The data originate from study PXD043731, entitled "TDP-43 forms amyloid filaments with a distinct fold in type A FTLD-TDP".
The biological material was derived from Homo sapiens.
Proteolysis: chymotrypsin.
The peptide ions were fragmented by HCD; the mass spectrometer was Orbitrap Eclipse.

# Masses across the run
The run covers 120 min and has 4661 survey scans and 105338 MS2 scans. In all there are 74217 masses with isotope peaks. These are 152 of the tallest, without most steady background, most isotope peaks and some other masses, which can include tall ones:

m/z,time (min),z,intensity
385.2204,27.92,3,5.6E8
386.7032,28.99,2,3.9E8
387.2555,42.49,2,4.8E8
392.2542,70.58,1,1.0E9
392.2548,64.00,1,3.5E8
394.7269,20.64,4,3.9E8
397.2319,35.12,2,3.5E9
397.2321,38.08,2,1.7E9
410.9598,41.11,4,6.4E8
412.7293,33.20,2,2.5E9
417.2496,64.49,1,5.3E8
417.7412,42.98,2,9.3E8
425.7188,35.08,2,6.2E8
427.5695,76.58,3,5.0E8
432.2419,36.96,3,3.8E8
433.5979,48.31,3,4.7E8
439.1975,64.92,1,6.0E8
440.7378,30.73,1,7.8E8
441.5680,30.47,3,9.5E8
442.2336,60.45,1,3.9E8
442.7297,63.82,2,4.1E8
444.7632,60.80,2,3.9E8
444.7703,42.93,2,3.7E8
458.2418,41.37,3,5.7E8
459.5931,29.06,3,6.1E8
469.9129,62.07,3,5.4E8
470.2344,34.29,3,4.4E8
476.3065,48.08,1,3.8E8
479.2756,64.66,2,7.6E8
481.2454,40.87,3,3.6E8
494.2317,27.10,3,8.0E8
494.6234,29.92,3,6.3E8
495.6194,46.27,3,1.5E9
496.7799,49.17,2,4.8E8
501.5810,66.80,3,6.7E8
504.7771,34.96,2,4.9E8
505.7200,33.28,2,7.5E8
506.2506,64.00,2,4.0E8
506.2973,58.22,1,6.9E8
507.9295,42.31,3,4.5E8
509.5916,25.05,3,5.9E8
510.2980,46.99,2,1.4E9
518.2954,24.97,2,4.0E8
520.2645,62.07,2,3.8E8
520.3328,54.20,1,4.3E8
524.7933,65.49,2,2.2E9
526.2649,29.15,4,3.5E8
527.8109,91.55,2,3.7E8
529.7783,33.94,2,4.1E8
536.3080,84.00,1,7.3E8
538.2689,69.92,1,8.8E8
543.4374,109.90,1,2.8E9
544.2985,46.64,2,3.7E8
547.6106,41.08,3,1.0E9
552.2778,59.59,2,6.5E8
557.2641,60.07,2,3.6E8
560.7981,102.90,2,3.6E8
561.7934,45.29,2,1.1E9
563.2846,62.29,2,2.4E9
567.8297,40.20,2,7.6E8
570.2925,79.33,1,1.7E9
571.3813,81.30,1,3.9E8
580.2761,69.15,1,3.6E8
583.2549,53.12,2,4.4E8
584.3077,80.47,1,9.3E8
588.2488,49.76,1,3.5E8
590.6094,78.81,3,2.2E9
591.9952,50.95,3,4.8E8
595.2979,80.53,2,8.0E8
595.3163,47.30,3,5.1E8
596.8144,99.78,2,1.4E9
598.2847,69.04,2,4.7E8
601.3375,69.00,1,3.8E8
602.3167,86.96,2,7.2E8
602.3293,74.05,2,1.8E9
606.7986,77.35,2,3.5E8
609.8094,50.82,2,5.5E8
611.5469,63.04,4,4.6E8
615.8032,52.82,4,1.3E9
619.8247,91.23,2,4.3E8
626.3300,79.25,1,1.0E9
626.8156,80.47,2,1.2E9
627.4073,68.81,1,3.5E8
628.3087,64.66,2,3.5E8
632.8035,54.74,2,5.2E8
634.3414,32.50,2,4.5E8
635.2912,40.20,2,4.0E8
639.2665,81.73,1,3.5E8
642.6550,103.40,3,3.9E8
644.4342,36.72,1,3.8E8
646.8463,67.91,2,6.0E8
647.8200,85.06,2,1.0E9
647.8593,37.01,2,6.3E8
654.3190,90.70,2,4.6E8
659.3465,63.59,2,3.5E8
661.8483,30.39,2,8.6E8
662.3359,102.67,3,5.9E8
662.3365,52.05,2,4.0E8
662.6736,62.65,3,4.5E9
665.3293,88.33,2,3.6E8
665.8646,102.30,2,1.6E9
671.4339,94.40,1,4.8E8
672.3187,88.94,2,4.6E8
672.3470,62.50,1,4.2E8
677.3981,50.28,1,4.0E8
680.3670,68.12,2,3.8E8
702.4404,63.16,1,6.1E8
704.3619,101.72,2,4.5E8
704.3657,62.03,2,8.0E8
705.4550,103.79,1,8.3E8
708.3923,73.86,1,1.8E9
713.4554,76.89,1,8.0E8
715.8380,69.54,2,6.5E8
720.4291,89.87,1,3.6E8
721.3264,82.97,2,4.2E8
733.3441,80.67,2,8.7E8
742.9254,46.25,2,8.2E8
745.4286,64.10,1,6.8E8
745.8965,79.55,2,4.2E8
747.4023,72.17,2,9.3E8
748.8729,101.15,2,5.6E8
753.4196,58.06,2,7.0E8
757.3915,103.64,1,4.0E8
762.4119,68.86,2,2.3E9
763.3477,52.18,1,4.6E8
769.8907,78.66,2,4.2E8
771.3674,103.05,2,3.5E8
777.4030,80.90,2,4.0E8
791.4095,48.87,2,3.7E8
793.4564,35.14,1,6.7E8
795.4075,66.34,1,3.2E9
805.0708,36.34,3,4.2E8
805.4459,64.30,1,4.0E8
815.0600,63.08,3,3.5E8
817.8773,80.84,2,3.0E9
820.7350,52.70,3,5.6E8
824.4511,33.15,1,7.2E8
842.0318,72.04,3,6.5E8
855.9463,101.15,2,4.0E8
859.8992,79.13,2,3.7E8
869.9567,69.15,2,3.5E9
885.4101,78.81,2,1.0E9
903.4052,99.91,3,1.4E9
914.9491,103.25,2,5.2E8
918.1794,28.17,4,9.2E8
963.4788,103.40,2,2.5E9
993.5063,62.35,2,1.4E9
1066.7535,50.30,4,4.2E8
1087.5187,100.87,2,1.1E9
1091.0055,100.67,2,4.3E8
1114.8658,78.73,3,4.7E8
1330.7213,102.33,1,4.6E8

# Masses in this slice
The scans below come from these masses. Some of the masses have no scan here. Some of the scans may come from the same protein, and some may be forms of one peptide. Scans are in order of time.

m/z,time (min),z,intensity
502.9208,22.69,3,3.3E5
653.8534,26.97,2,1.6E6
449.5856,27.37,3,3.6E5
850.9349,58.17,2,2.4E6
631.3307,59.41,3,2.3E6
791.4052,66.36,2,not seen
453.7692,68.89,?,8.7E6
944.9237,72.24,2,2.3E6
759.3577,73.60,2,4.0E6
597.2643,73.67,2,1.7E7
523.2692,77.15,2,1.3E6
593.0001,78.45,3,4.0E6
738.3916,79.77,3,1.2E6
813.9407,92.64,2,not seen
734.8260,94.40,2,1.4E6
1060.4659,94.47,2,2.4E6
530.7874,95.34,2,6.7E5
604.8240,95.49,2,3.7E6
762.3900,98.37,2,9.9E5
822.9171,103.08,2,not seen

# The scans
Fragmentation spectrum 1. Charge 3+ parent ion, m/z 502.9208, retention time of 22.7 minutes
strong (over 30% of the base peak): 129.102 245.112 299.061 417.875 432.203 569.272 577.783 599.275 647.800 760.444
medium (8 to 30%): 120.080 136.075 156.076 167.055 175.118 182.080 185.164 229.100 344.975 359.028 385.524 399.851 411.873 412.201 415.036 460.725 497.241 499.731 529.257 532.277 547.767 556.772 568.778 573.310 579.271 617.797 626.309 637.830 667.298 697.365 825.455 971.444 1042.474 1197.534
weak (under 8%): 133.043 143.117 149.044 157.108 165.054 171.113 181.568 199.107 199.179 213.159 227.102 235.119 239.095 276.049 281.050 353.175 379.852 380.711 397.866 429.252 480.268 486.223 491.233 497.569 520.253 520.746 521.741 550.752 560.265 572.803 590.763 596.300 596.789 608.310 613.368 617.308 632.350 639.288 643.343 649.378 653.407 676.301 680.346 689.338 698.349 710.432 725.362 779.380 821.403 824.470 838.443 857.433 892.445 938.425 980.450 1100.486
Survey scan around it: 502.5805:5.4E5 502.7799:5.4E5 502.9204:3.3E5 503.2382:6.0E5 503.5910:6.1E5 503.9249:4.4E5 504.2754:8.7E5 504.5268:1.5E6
Annotated peaks:
156.076 y1 +H
697.365 y6
971.444 y8 +NC[Carbamidomethyl]
486.223 y8^2+
1100.486 y9 +E
550.752 y9^2+
1197.534 y10 +P
599.275 y10^2+
399.851 y10^3+
647.800 y11^2+ +P
432.203 y11^3+
213.159 b2 +LV
680.346 y6-17
590.763 y10-17^2+
639.288 y11-17^2+
185.164 a2
497.241 parent-17^3+
133.043 imm C(cam)
Peptide: LVPPENC[Carbamidomethyl]SARVQH
Assignment confidence: 0.99

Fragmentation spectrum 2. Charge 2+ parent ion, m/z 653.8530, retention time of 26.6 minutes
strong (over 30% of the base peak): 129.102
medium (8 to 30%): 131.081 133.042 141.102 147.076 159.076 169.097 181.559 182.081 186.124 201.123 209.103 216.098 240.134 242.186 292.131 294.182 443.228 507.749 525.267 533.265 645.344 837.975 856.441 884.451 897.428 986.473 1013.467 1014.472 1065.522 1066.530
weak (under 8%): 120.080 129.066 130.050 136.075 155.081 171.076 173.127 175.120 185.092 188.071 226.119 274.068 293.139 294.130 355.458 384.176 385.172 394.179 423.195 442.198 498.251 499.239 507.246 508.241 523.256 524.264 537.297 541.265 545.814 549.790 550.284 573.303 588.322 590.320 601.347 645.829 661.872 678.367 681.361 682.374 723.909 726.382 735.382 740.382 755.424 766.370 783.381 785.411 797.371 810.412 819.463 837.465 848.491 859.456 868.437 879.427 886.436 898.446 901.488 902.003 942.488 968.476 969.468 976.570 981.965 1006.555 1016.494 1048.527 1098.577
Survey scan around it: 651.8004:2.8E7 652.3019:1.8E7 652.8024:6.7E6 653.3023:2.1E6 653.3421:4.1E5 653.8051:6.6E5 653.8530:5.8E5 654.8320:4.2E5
Annotated peaks:
182.081 y1 +Y
525.267 y5
681.361 y7 +GV
810.412 y8 +E
897.428 y9 +S
968.476 y10 +A
1065.522 y11 +P
533.265 y11^2+
242.186 b2 +KL
508.241 y5-17
879.427 y9-18
524.264 y11-18^2+
1006.555 b11-18
645.344 parent-17^2+
136.075 imm Y
1066.530 y11 M+1
Peptide: KLPASEGVGKGTY
Assignment confidence: 0.99

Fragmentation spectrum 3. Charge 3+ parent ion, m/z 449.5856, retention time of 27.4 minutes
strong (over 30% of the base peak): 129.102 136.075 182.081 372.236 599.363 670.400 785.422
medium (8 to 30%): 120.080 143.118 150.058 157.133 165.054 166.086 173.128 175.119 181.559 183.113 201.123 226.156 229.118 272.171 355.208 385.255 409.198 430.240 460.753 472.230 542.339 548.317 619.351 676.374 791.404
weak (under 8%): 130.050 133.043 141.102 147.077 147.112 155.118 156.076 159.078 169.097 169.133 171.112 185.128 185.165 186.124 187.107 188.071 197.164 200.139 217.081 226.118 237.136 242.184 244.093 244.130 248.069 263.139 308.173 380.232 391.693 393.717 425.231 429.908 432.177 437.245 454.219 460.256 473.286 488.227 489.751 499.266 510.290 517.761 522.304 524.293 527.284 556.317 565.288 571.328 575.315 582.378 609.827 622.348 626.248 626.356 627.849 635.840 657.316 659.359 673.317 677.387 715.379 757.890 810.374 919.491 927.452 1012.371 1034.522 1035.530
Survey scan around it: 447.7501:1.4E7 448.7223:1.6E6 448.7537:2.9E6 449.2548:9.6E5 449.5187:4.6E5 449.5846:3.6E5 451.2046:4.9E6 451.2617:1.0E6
Annotated peaks:
175.119 y1 +R
272.171 y2 +P
385.255 y3 +L
548.317 y4 +Y
676.374 y5 +Q
791.404 y6 +D
919.491 y7 +K
460.256 y7^2+
1034.522 y8 +D
517.761 y8^2+
609.827 y10^2+ +AL
200.139 b2 +KA
183.113 b2-17
136.075 imm Y
460.753 y7^2+ M+1
1035.530 y8 M+1
Peptide: KALDKDQYLPR
Assignment confidence: 0.99

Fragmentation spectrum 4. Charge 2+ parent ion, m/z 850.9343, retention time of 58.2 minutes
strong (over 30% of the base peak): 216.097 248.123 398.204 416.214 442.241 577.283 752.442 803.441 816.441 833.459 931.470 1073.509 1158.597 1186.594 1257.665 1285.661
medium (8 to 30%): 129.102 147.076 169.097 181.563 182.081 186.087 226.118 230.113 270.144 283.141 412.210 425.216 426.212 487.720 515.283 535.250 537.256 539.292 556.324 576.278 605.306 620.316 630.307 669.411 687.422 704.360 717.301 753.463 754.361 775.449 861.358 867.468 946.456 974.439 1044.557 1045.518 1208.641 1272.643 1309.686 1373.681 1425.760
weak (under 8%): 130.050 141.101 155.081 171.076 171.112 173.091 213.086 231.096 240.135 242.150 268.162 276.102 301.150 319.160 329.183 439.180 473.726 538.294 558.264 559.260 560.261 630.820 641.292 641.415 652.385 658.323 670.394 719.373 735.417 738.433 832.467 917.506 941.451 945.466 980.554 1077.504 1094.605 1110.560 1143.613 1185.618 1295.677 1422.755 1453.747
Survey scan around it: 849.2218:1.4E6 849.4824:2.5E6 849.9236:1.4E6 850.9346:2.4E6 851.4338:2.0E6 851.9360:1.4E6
Annotated peaks:
147.076 y1 +Q
248.123 y2 +T
319.160 y3 +A
416.214 y4 +P
515.283 y5 +V
717.301 b6
861.358 b8 +GS
974.439 b9 +I
487.720 b9^2+
1073.509 b10 +V
537.256 b10^2+
1186.594 b11 +I
1285.661 b12 +V
1453.747 b14 +PA
130.050 y1-17
230.113 y2-18
231.096 y2-17
301.150 y3-18
398.204 y4-18
1045.518 a10
1158.597 a11
1257.665 a12
1425.760 a14
270.144 internal PAT
Peptide: VC[Carbamidomethyl]GREDGSIVIVPATQ
Assignment confidence: 0.99

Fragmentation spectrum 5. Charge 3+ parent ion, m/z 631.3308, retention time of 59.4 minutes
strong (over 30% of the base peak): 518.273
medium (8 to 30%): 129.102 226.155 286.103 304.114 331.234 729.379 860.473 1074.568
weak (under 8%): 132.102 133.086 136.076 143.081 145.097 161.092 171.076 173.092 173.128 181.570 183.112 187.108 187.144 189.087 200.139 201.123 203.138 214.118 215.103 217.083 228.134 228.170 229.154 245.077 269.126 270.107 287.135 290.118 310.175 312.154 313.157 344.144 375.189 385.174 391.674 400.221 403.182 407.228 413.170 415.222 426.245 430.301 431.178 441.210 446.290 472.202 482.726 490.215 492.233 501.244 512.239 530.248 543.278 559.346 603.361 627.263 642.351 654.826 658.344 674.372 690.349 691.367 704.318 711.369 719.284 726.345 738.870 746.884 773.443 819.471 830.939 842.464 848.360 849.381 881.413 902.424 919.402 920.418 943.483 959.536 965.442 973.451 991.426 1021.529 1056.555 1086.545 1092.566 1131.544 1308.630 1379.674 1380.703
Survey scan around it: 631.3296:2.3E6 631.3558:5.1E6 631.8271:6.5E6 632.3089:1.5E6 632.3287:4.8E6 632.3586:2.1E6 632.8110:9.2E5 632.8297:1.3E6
Annotated peaks:
310.175 y2 +KY
407.228 y3 +P
691.367 y6 +GNL
819.471 y7 +K
1021.529 y9 +SD
1092.566 y10 +A
1308.630 y12 +SE
654.826 y12^2+
1379.674 y13 +A
690.349 y13^2+
746.884 y14^2+ +L
173.092 b2 +AT
287.135 b3 +N
400.221 b4 +L
1074.568 y10-18
269.126 b3-18
270.107 b3-17
145.097 a2
136.076 imm Y
Peptide: ATNLLASEASDKGNLPKY
Assignment confidence: 0.90
Looks chimeric with: STDVSVDEVKAL/2 at m/z 631.83, with y1 132.102, b2 189.087, y2 203.138, b3 304.114, y3 331.234, b4 403.182, y4 430.301, b5 490.215, y5 559.346, y6 674.372, y7 773.443, y8 860.473, y9 959.536, b11 1131.544

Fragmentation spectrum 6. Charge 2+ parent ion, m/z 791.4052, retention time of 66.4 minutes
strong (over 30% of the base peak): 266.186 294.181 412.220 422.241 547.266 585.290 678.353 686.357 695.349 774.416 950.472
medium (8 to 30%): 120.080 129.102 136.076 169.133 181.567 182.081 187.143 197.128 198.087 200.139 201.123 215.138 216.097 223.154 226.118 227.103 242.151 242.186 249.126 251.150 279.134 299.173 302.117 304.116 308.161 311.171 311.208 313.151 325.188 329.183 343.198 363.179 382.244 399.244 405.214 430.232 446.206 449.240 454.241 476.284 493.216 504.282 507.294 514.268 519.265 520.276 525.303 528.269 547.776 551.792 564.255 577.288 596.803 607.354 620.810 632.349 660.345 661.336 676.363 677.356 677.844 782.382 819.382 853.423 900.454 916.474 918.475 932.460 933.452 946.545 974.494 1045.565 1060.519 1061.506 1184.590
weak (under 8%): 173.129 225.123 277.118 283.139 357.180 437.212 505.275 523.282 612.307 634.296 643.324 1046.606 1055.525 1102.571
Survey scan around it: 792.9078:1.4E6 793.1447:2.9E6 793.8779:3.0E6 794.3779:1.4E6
Annotated peaks:
454.241 y4
695.349 y7 +PGS
782.382 y8 +S
853.423 y9 +A
950.472 y10 +P
686.357 y14^2+
308.161 b3 +[Gln->pyro-Glu]-QVP
405.214 b4 +P
504.282 b5 +V
632.349 b6 +Q
299.173 y3-18
437.212 y4-17
932.460 y10-18
933.452 y10-17
1060.519 y11-18
1061.506 y11-17
677.356 y14-18^2+
677.844 y14-17^2+
294.181 internal VPP
313.151 internal ASPG
325.188 internal PVQ
422.241 internal PPVQ
493.216 internal PGSHN
564.255 internal PGSHNA
Peptide: [Gln->pyro-Glu]-QVPPVQPASPGSHNAL
Assignment confidence: 0.99

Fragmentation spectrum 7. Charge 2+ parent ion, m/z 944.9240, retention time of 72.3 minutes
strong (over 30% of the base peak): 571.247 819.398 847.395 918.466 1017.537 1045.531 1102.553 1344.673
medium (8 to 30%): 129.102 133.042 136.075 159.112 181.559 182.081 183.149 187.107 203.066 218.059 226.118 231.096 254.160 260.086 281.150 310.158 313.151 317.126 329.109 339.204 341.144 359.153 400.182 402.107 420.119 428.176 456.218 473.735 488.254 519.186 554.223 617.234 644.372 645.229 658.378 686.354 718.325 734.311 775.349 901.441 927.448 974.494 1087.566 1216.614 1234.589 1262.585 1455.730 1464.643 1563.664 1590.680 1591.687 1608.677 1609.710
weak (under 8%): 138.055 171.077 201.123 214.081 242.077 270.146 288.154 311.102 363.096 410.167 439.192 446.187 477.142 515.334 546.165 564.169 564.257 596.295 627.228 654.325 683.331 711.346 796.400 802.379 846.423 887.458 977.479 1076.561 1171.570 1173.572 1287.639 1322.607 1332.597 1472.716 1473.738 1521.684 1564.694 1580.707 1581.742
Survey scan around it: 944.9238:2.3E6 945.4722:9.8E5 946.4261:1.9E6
Annotated peaks:
182.081 y1 +Y
281.150 y2 +V
254.160 b2 +RP
456.218 b4 +SD
571.247 b5 +D
734.311 b6 +Y
847.395 b7 +L
473.735 b8^2+ +V
1045.531 b9 +V
1102.553 b10 +G
1262.585 b11 +C[Carbamidomethyl]
1464.643 b13 +SD
439.192 b4-17
554.223 b5-17
1332.597 b12-17
1590.680 b15-18
819.398 a7
1017.537 a9
1234.589 a11
242.077 internal SDG-18
260.086 internal SDG
317.126 internal VGC[Carbamidomethyl]
359.153 internal DGSV
363.096 internal C[Carbamidomethyl]SD
420.119 internal GC[Carbamidomethyl]SD
133.042 imm C(cam)
136.075 imm Y
1591.687 b15-18 M+1
Peptide: RPSDDYLVVGC[Carbamidomethyl]SDGSVY
Assignment confidence: 0.99

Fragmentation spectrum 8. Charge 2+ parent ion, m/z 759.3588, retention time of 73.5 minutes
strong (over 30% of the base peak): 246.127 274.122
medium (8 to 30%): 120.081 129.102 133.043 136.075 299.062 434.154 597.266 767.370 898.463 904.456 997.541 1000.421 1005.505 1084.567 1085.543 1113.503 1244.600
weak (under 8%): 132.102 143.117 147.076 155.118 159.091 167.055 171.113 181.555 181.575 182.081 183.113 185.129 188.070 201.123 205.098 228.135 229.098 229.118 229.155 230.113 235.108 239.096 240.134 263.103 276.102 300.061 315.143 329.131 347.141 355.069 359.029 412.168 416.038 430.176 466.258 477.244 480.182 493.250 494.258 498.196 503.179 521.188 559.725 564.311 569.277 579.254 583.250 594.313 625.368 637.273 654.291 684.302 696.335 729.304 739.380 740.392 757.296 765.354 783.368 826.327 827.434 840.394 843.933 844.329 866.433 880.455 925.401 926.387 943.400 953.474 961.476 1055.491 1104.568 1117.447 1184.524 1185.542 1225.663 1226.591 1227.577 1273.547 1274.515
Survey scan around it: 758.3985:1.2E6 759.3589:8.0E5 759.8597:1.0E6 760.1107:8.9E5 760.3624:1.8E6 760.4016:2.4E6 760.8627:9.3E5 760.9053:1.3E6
Annotated peaks:
132.102 y1 +L
625.368 y6
740.392 y7 +D
827.434 y8 +S
898.463 y9 +A
997.541 y10 +V
1084.567 y11 +S
1244.600 y12 +C[Carbamidomethyl]
274.122 b2 +C[Carbamidomethyl]I
434.154 b3 +C[Carbamidomethyl]
521.188 b4 +S
1117.447 b10
1273.547 b12 +VG
637.273 b12^2+
880.455 y9-18
1226.591 y12-18
503.179 b4-18
133.043 a1
246.127 a2
329.131 internal C[Carbamidomethyl]SV-18
347.141 internal C[Carbamidomethyl]SV
Peptide: C[Carbamidomethyl]IC[Carbamidomethyl]SVASDHSVGLL
Assignment confidence: 0.99

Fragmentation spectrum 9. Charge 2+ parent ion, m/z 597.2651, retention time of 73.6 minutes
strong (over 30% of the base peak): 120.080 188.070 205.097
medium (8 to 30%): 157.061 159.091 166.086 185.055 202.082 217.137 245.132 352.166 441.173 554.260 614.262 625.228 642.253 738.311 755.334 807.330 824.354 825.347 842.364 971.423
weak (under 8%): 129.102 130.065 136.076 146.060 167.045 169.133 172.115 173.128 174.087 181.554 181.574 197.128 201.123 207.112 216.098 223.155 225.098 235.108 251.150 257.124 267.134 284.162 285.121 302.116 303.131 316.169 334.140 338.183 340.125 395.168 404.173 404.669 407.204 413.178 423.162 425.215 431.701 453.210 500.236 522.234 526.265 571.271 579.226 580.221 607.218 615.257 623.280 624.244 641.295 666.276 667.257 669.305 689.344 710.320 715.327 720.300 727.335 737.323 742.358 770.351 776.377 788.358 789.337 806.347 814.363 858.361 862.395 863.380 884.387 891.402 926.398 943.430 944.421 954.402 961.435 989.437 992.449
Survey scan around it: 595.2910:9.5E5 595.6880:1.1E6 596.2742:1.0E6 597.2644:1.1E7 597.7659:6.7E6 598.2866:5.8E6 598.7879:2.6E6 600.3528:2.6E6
Annotated peaks:
205.097 y1 +W
352.166 y2 +F
689.344 y5 +HIS
776.377 y6 +S
891.402 y7 +D
992.449 y8 +T
202.082 b2 +SN
303.131 b3 +T
642.253 b6 +DSH
755.334 b7 +I
842.364 b8 +S
989.437 b9 +F
185.055 b2-17
285.121 b3-18
624.244 b6-18
625.228 b6-17
737.323 b7-18
738.311 b7-17
824.354 b8-18
825.347 b8-17
413.178 b8-17^2+
971.423 b9-18
174.087 a2
727.335 a7
961.435 a9
173.128 internal IS-28
201.123 internal IS
207.112 internal SF-28
216.098 internal NT
223.155 internal HI-28
225.098 internal SH
235.108 internal SF
251.150 internal HI
338.183 internal SHI
340.125 internal DSH
425.215 internal SHIS
441.173 internal TDSH
453.210 internal DSHI
120.080 imm F
159.091 imm W
Peptide: SNTDSHISFW
Assignment confidence: 0.99

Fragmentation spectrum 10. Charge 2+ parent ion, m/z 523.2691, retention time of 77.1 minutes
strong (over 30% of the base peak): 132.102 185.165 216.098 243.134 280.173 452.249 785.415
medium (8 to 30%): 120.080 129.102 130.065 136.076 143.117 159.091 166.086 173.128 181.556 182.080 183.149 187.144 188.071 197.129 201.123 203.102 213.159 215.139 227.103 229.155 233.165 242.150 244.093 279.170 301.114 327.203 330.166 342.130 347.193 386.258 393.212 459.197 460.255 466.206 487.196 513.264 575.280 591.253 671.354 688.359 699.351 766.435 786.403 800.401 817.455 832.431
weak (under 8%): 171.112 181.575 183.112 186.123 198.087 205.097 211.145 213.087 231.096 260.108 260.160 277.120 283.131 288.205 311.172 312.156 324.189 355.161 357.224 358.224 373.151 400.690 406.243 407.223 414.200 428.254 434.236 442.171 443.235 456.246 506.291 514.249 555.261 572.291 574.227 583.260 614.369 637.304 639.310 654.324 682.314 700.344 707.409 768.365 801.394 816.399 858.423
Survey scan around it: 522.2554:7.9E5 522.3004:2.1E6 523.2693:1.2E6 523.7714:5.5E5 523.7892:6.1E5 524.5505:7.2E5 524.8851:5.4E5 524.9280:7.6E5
Annotated peaks:
132.102 y1 +L
260.160 y2 +Q
347.193 y3 +S
213.159 b2 +LV
327.203 b3 +N
456.246 b4 +E
513.264 b5 +G
699.351 b6 +W
242.150 y2-18
243.134 y2-17
330.166 y3-17
572.291 y5-18
682.314 b6-17
768.365 b7-18
185.165 a2
671.354 a6
301.114 internal NEG
373.151 internal EGW
459.197 internal GWSQ
487.196 internal NEGW
159.091 imm W
Peptide: LVNEGWSQL
Assignment confidence: 0.98

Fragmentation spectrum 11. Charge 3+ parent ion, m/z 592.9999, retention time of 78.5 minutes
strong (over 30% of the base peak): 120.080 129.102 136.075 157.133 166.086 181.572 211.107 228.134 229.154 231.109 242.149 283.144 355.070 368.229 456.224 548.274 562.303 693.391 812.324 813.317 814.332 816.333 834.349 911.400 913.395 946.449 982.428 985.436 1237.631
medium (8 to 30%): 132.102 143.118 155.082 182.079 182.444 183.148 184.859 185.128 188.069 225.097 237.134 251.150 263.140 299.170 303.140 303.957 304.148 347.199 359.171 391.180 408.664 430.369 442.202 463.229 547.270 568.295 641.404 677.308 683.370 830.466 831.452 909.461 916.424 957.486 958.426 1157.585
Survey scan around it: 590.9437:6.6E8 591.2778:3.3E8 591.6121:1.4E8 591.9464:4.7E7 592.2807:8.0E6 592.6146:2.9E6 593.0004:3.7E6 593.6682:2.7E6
Annotated peaks:
132.102 y1 +L
368.229 y3 +HV
693.391 y6 +PDI
347.199 y6^2+
909.461 y8 +TD
1237.631 y11 +TNL
683.370 y12^2+ +K
228.134 b2 +VQ
299.170 b3 +A
211.107 b2-17
Peptide: VQAIKTNLTDPDIHVL
Assignment confidence: 0.99

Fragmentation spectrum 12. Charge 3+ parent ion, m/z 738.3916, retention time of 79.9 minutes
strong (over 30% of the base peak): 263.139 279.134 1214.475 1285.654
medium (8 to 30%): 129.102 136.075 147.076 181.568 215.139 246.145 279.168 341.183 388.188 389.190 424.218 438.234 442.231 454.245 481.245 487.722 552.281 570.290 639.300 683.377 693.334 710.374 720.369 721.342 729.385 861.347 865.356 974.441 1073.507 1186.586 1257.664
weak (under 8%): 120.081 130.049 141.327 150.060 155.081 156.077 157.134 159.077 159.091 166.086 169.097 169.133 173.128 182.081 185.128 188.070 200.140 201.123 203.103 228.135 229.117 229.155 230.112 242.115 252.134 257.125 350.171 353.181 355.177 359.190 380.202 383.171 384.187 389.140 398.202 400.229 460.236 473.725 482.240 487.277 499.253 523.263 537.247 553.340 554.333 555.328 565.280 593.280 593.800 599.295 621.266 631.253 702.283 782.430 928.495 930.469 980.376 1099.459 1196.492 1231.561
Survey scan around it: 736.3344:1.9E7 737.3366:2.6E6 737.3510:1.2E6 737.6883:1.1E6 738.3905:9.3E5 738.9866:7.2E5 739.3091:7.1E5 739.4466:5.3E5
Against scan 4, this peptide measures about 512.30 Da heavier. Recurring here: that scan's b8, b9, b9^2+, b10, b10^2+, b11, b12 and y1. Moved by the same mass: scan 4's y4 to 928.495 (y9 here).
Annotated peaks:
147.076 y1 +Q
246.145 y2 +V
928.495 y9
861.347 b8
974.441 b9 +I
487.722 b9^2+
1073.507 b10 +V
537.247 b10^2+
1186.586 b11 +I
593.800 b11^2+
1285.654 b12 +V
130.049 y1-17
228.135 y2-18
229.117 y2-17
1257.664 a12
Peptide: VC[Carbamidomethyl]GREDGSIVIVPATQTAIVQ
Assignment confidence: 0.90

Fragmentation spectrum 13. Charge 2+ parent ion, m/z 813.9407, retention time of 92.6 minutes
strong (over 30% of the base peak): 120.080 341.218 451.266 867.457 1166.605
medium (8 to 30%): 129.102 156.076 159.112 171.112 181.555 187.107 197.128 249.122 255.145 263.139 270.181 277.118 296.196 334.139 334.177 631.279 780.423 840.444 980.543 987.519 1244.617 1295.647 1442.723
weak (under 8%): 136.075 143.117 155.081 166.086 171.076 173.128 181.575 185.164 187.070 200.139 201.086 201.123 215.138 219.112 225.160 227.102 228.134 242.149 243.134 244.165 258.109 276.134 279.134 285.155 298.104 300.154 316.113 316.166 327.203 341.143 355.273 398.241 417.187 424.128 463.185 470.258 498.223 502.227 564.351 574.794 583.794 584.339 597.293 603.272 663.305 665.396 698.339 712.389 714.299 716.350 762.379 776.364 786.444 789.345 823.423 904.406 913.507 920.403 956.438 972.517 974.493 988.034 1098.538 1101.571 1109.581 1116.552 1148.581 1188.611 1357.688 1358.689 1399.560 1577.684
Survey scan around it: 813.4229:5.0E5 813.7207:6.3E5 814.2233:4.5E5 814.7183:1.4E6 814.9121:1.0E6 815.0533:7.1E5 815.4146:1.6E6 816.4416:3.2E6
Annotated peaks:
244.165 y2 +PK
341.218 y3 +P
470.258 y4 +E
712.389 y6 +EI
840.444 y8 +GA
987.519 y9 +F
1116.552 y10 +E
1244.617 y12 +GA
1357.688 y13 +I
171.112 b2 +LG
270.181 b3 +V
129.102 y1-18
823.423 y8-17
1098.538 y10-18
143.117 a2
242.149 internal IGA
258.109 internal GAE
276.134 internal FGA
327.203 internal GVIG
334.139 internal EFG
120.080 imm F
1358.689 y13 M+1
Peptide: LGVIGAEFGAEIEPPK
Assignment confidence: 0.99

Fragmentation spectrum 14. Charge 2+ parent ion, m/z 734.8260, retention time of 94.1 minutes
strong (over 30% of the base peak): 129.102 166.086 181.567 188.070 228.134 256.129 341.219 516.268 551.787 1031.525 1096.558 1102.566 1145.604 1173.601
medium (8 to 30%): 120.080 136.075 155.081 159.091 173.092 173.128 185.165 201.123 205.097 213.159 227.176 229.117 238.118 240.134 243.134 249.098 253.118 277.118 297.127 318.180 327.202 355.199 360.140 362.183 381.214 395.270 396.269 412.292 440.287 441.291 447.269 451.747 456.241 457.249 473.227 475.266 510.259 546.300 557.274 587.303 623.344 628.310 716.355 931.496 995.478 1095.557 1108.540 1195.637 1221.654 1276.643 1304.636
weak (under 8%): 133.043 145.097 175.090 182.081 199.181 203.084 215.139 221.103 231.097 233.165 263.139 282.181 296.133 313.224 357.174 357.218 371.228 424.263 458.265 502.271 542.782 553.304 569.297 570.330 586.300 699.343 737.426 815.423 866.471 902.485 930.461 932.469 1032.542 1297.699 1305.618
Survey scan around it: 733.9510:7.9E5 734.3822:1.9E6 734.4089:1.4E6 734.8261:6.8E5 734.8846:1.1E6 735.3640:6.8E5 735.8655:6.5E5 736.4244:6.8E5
Annotated peaks:
205.097 y1 +W
318.180 y2 +L
213.159 b2 +IV
371.228 b4 +SA
458.265 b5 +S
587.303 b6 +E
282.181 b3-18
569.297 b6-18
185.165 a2
133.043 imm C(cam)
159.091 imm W
Peptide: IVSASESGEMC[Carbamidomethyl]LW
Assignment confidence: 0.90

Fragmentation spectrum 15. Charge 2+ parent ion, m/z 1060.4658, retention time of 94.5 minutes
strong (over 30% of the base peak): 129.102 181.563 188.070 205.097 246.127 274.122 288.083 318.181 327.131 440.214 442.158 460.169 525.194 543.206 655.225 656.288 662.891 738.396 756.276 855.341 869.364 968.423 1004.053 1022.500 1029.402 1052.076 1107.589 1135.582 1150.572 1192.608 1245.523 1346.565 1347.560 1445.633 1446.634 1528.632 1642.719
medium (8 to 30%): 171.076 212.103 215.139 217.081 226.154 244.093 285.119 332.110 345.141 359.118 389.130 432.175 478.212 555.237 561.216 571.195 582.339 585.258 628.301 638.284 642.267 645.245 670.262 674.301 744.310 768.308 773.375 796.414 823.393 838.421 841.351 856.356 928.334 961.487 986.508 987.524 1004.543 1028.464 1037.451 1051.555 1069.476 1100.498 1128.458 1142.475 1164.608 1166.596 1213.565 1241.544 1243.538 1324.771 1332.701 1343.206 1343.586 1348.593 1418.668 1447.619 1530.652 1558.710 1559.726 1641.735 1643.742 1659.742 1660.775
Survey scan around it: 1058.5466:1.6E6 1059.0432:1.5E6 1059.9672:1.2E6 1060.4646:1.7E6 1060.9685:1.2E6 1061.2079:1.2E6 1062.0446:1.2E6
Annotated peaks:
205.097 y1 +W
318.181 y2 +L
478.212 y3 +C[Carbamidomethyl]
1028.464 y8
1245.523 y10 +GC[Carbamidomethyl]
1346.565 y11 +T
1445.633 y12 +V
1558.710 y13 +I
1659.742 y14 +T
217.081 b2 +TD
332.110 b3 +D
389.130 b4 +G
460.169 b5 +A
561.216 b6 +T
674.301 b7 +I
773.375 b8 +V
1528.632 b15
1641.735 b16 +I
1642.719 y14-17
442.158 b5-18
543.206 b6-18
656.288 b7-18
432.175 a5
244.093 internal DGA
288.083 internal DDG
345.141 internal DGAT
359.118 internal DDGA
1347.560 y11 M+1
1446.634 y12 M+1
1559.726 y13 M+1
Peptide: TDDGATIVTGC[Carbamidomethyl]HDGQIC[Carbamidomethyl]LW via the M+1 peak
Assignment confidence: 0.99

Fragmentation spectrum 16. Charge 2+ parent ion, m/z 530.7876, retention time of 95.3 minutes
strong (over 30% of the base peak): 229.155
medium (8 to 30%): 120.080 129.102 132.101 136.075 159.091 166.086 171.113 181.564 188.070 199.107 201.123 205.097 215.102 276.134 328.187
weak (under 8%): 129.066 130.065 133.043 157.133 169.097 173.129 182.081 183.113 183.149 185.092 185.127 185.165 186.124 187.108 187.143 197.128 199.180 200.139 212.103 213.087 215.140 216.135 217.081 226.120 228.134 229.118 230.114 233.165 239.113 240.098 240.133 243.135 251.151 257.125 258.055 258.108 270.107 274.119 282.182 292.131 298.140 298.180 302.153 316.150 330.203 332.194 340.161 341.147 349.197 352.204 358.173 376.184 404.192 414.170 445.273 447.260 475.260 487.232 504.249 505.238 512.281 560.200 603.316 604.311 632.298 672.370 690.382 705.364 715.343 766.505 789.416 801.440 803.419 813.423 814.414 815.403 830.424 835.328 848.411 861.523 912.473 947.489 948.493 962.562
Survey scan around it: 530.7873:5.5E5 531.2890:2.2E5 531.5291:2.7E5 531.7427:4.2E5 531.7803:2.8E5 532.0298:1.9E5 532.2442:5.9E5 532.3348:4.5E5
Annotated peaks:
132.101 y1 +L
229.155 y2 +P
330.203 y3 +T
215.102 b2 +VD
328.187 b3 +I
475.260 b4 +F
603.316 b5 +Q
814.414 b7-18
815.403 b7-17
187.108 a2
447.260 a4
340.161 internal QQT-18
358.173 internal QQT
376.184 internal DIF
404.192 internal FQQ
504.249 internal DIFQ
505.238 internal FQQT
120.080 imm F
Peptide: VDIFQQTPL
Assignment confidence: 0.95

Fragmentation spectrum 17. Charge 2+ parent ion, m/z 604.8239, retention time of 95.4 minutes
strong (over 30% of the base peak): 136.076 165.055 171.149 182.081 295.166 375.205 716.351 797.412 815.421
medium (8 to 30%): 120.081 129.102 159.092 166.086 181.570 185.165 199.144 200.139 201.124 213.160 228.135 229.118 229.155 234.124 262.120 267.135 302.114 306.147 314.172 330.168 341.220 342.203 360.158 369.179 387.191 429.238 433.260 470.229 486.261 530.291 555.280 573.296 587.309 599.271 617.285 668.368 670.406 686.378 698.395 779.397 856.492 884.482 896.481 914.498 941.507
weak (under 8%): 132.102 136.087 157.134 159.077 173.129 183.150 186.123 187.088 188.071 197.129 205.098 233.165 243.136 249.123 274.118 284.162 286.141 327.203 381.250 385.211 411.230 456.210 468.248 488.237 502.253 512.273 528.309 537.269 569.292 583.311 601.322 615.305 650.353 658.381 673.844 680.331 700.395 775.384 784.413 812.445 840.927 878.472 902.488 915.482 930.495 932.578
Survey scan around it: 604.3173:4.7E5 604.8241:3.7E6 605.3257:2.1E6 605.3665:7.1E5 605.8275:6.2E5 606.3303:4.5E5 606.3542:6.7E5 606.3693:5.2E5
Annotated peaks:
182.081 y1 +Y
295.166 y2 +L
199.144 b2 +VV
314.172 b3 +D
385.211 b4 +A
486.261 b5 +T
573.296 b6 +S
686.378 b7 +L
815.421 b8 +E
914.498 b9 +V
468.248 b5-18
555.280 b6-18
668.368 b7-18
797.412 b8-18
896.481 b9-18
171.149 a2
658.381 a7
286.141 internal VDA
330.168 internal SLE
342.203 internal LEV
387.191 internal VDAT
429.238 internal SLEV
136.076 imm Y
Peptide: VVDATSLEVLY
Assignment confidence: 0.99

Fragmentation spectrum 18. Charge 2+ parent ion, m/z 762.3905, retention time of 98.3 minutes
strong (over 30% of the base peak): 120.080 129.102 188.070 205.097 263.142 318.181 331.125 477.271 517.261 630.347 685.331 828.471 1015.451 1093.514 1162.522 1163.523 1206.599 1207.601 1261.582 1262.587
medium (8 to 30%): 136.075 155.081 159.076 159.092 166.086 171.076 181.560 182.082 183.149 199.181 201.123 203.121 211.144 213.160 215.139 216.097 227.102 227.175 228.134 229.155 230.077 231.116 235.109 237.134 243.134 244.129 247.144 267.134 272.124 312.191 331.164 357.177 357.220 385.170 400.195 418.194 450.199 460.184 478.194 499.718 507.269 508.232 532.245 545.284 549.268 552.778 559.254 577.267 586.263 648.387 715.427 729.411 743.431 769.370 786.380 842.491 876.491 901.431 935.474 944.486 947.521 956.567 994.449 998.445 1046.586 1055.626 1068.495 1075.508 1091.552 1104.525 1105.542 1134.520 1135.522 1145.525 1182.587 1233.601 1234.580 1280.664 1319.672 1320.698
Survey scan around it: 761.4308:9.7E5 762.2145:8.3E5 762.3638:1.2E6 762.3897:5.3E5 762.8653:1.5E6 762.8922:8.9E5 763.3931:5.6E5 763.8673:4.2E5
Annotated peaks:
205.097 y1 +W
318.181 y2 +I
947.521 y8
1046.586 y9 +V
159.076 b2 +TG
216.097 b3 +G
331.125 b4 +D
478.194 b5 +F
577.267 b6 +V
994.449 b10
1093.514 b11 +V
1206.599 b12 +I
1319.672 b13 +I
460.184 b5-18
559.254 b6-18
1075.508 b11-18
450.199 a5
549.268 a6
230.077 internal GGD
418.194 internal SSDK
120.080 imm F
159.092 imm W
1207.601 b12 M+1
Peptide: TGGDFVSSDKVIIW
Assignment confidence: 0.99
Looks chimeric with: VHYGEVTNDFVML/2 at m/z 762.36, with b2 237.134, y2 263.142, b3 400.195, b5 586.263, b6 685.331, b7 786.380, b9 1015.451, b10 1162.522, b11 1261.582

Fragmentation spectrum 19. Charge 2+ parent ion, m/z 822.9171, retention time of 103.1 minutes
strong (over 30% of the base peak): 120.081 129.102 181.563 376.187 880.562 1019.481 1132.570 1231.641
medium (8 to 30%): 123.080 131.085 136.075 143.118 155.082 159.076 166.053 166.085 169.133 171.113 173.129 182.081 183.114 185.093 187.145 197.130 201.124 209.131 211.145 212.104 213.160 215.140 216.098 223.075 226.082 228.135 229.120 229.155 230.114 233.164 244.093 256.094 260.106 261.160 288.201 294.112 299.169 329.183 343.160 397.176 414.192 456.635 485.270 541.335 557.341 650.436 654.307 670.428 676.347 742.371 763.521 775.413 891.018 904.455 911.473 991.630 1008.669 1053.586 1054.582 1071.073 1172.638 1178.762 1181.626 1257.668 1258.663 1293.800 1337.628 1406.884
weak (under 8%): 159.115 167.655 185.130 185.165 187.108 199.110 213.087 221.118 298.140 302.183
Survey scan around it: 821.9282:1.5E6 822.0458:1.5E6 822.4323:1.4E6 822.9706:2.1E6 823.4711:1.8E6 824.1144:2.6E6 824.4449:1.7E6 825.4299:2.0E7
Annotated peaks:
288.201 y2 +RL
676.347 y5 +C[Carbamidomethyl]LD
775.413 y6 +V
904.455 y7 +E
1019.481 y8 +D
1132.570 y9 +L
1231.641 y10 +V
171.113 b2 +GL
414.192 b4 +NE
397.176 b4-17
143.118 a2
Peptide: GLNEVLDEVC[Carbamidomethyl]LDRL
Assignment confidence: 0.99

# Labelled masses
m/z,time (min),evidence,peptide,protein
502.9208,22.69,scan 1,LVPPENC[Carbamidomethyl]SARVQH,WDR7
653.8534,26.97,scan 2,KLPASEGVGKGTY,WDR7
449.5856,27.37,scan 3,KALDKDQYLPR,RNF213
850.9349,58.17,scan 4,VC[Carbamidomethyl]GREDGSIVIVPATQ,WDR7
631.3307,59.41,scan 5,ATNLLASEASDKGNLPKY,WDR7
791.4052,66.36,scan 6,[Gln->pyro-Glu]-QVPPVQPASPGSHNAL,WDR7
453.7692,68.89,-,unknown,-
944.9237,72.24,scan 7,RPSDDYLVVGC[Carbamidomethyl]SDGSVY,WDR7
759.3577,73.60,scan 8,C[Carbamidomethyl]IC[Carbamidomethyl]SVASDHSVGLL,WDR7
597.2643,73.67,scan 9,SNTDSHISFW,WDR7
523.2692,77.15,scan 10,LVNEGWSQL,WDR7
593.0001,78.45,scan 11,VQAIKTNLTDPDIHVL,WDR7
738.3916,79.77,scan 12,VC[Carbamidomethyl]GREDGSIVIVPATQTAIVQ,WDR7
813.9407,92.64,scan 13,LGVIGAEFGAEIEPPK,WDR7
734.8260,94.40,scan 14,IVSASESGEMC[Carbamidomethyl]LW,WDR7
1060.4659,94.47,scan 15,TDDGATIVTGC[Carbamidomethyl]HDGQIC[Carbamidomethyl]LW via the M+1 peak,WDR7
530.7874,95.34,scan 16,VDIFQQTPL,RNF213
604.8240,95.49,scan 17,VVDATSLEVLY,WDR7
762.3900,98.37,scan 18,TGGDFVSSDKVIIW,WDR7
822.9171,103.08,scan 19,GLNEVLDEVC[Carbamidomethyl]LDRL,WDR7

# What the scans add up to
- Scans 1, 2, 4, 5, 6, 7, 8, 9, 10, 11, 12, 13, 14, 15, 17, 18 and 19: 17 peptides of WD repeat-containing protein 7 (WDR7, Q9Y4E6). These scans cover residues 28-46, 82-94, 140-150, 261-274, 422-442, 519-545, 569-585, 652-669, 676-691, 811-824, 868-880, 979-987, 1130-1145, 1413-1422 and 1448-1463 of its 1490 residues.
- Scans 3 and 16: 2 peptides of E3 ubiquitin-protein ligase RNF213 (RNF213, Q63HN8). These scans cover residues 1497-1507 and 3740-3748 of its 5207 residues.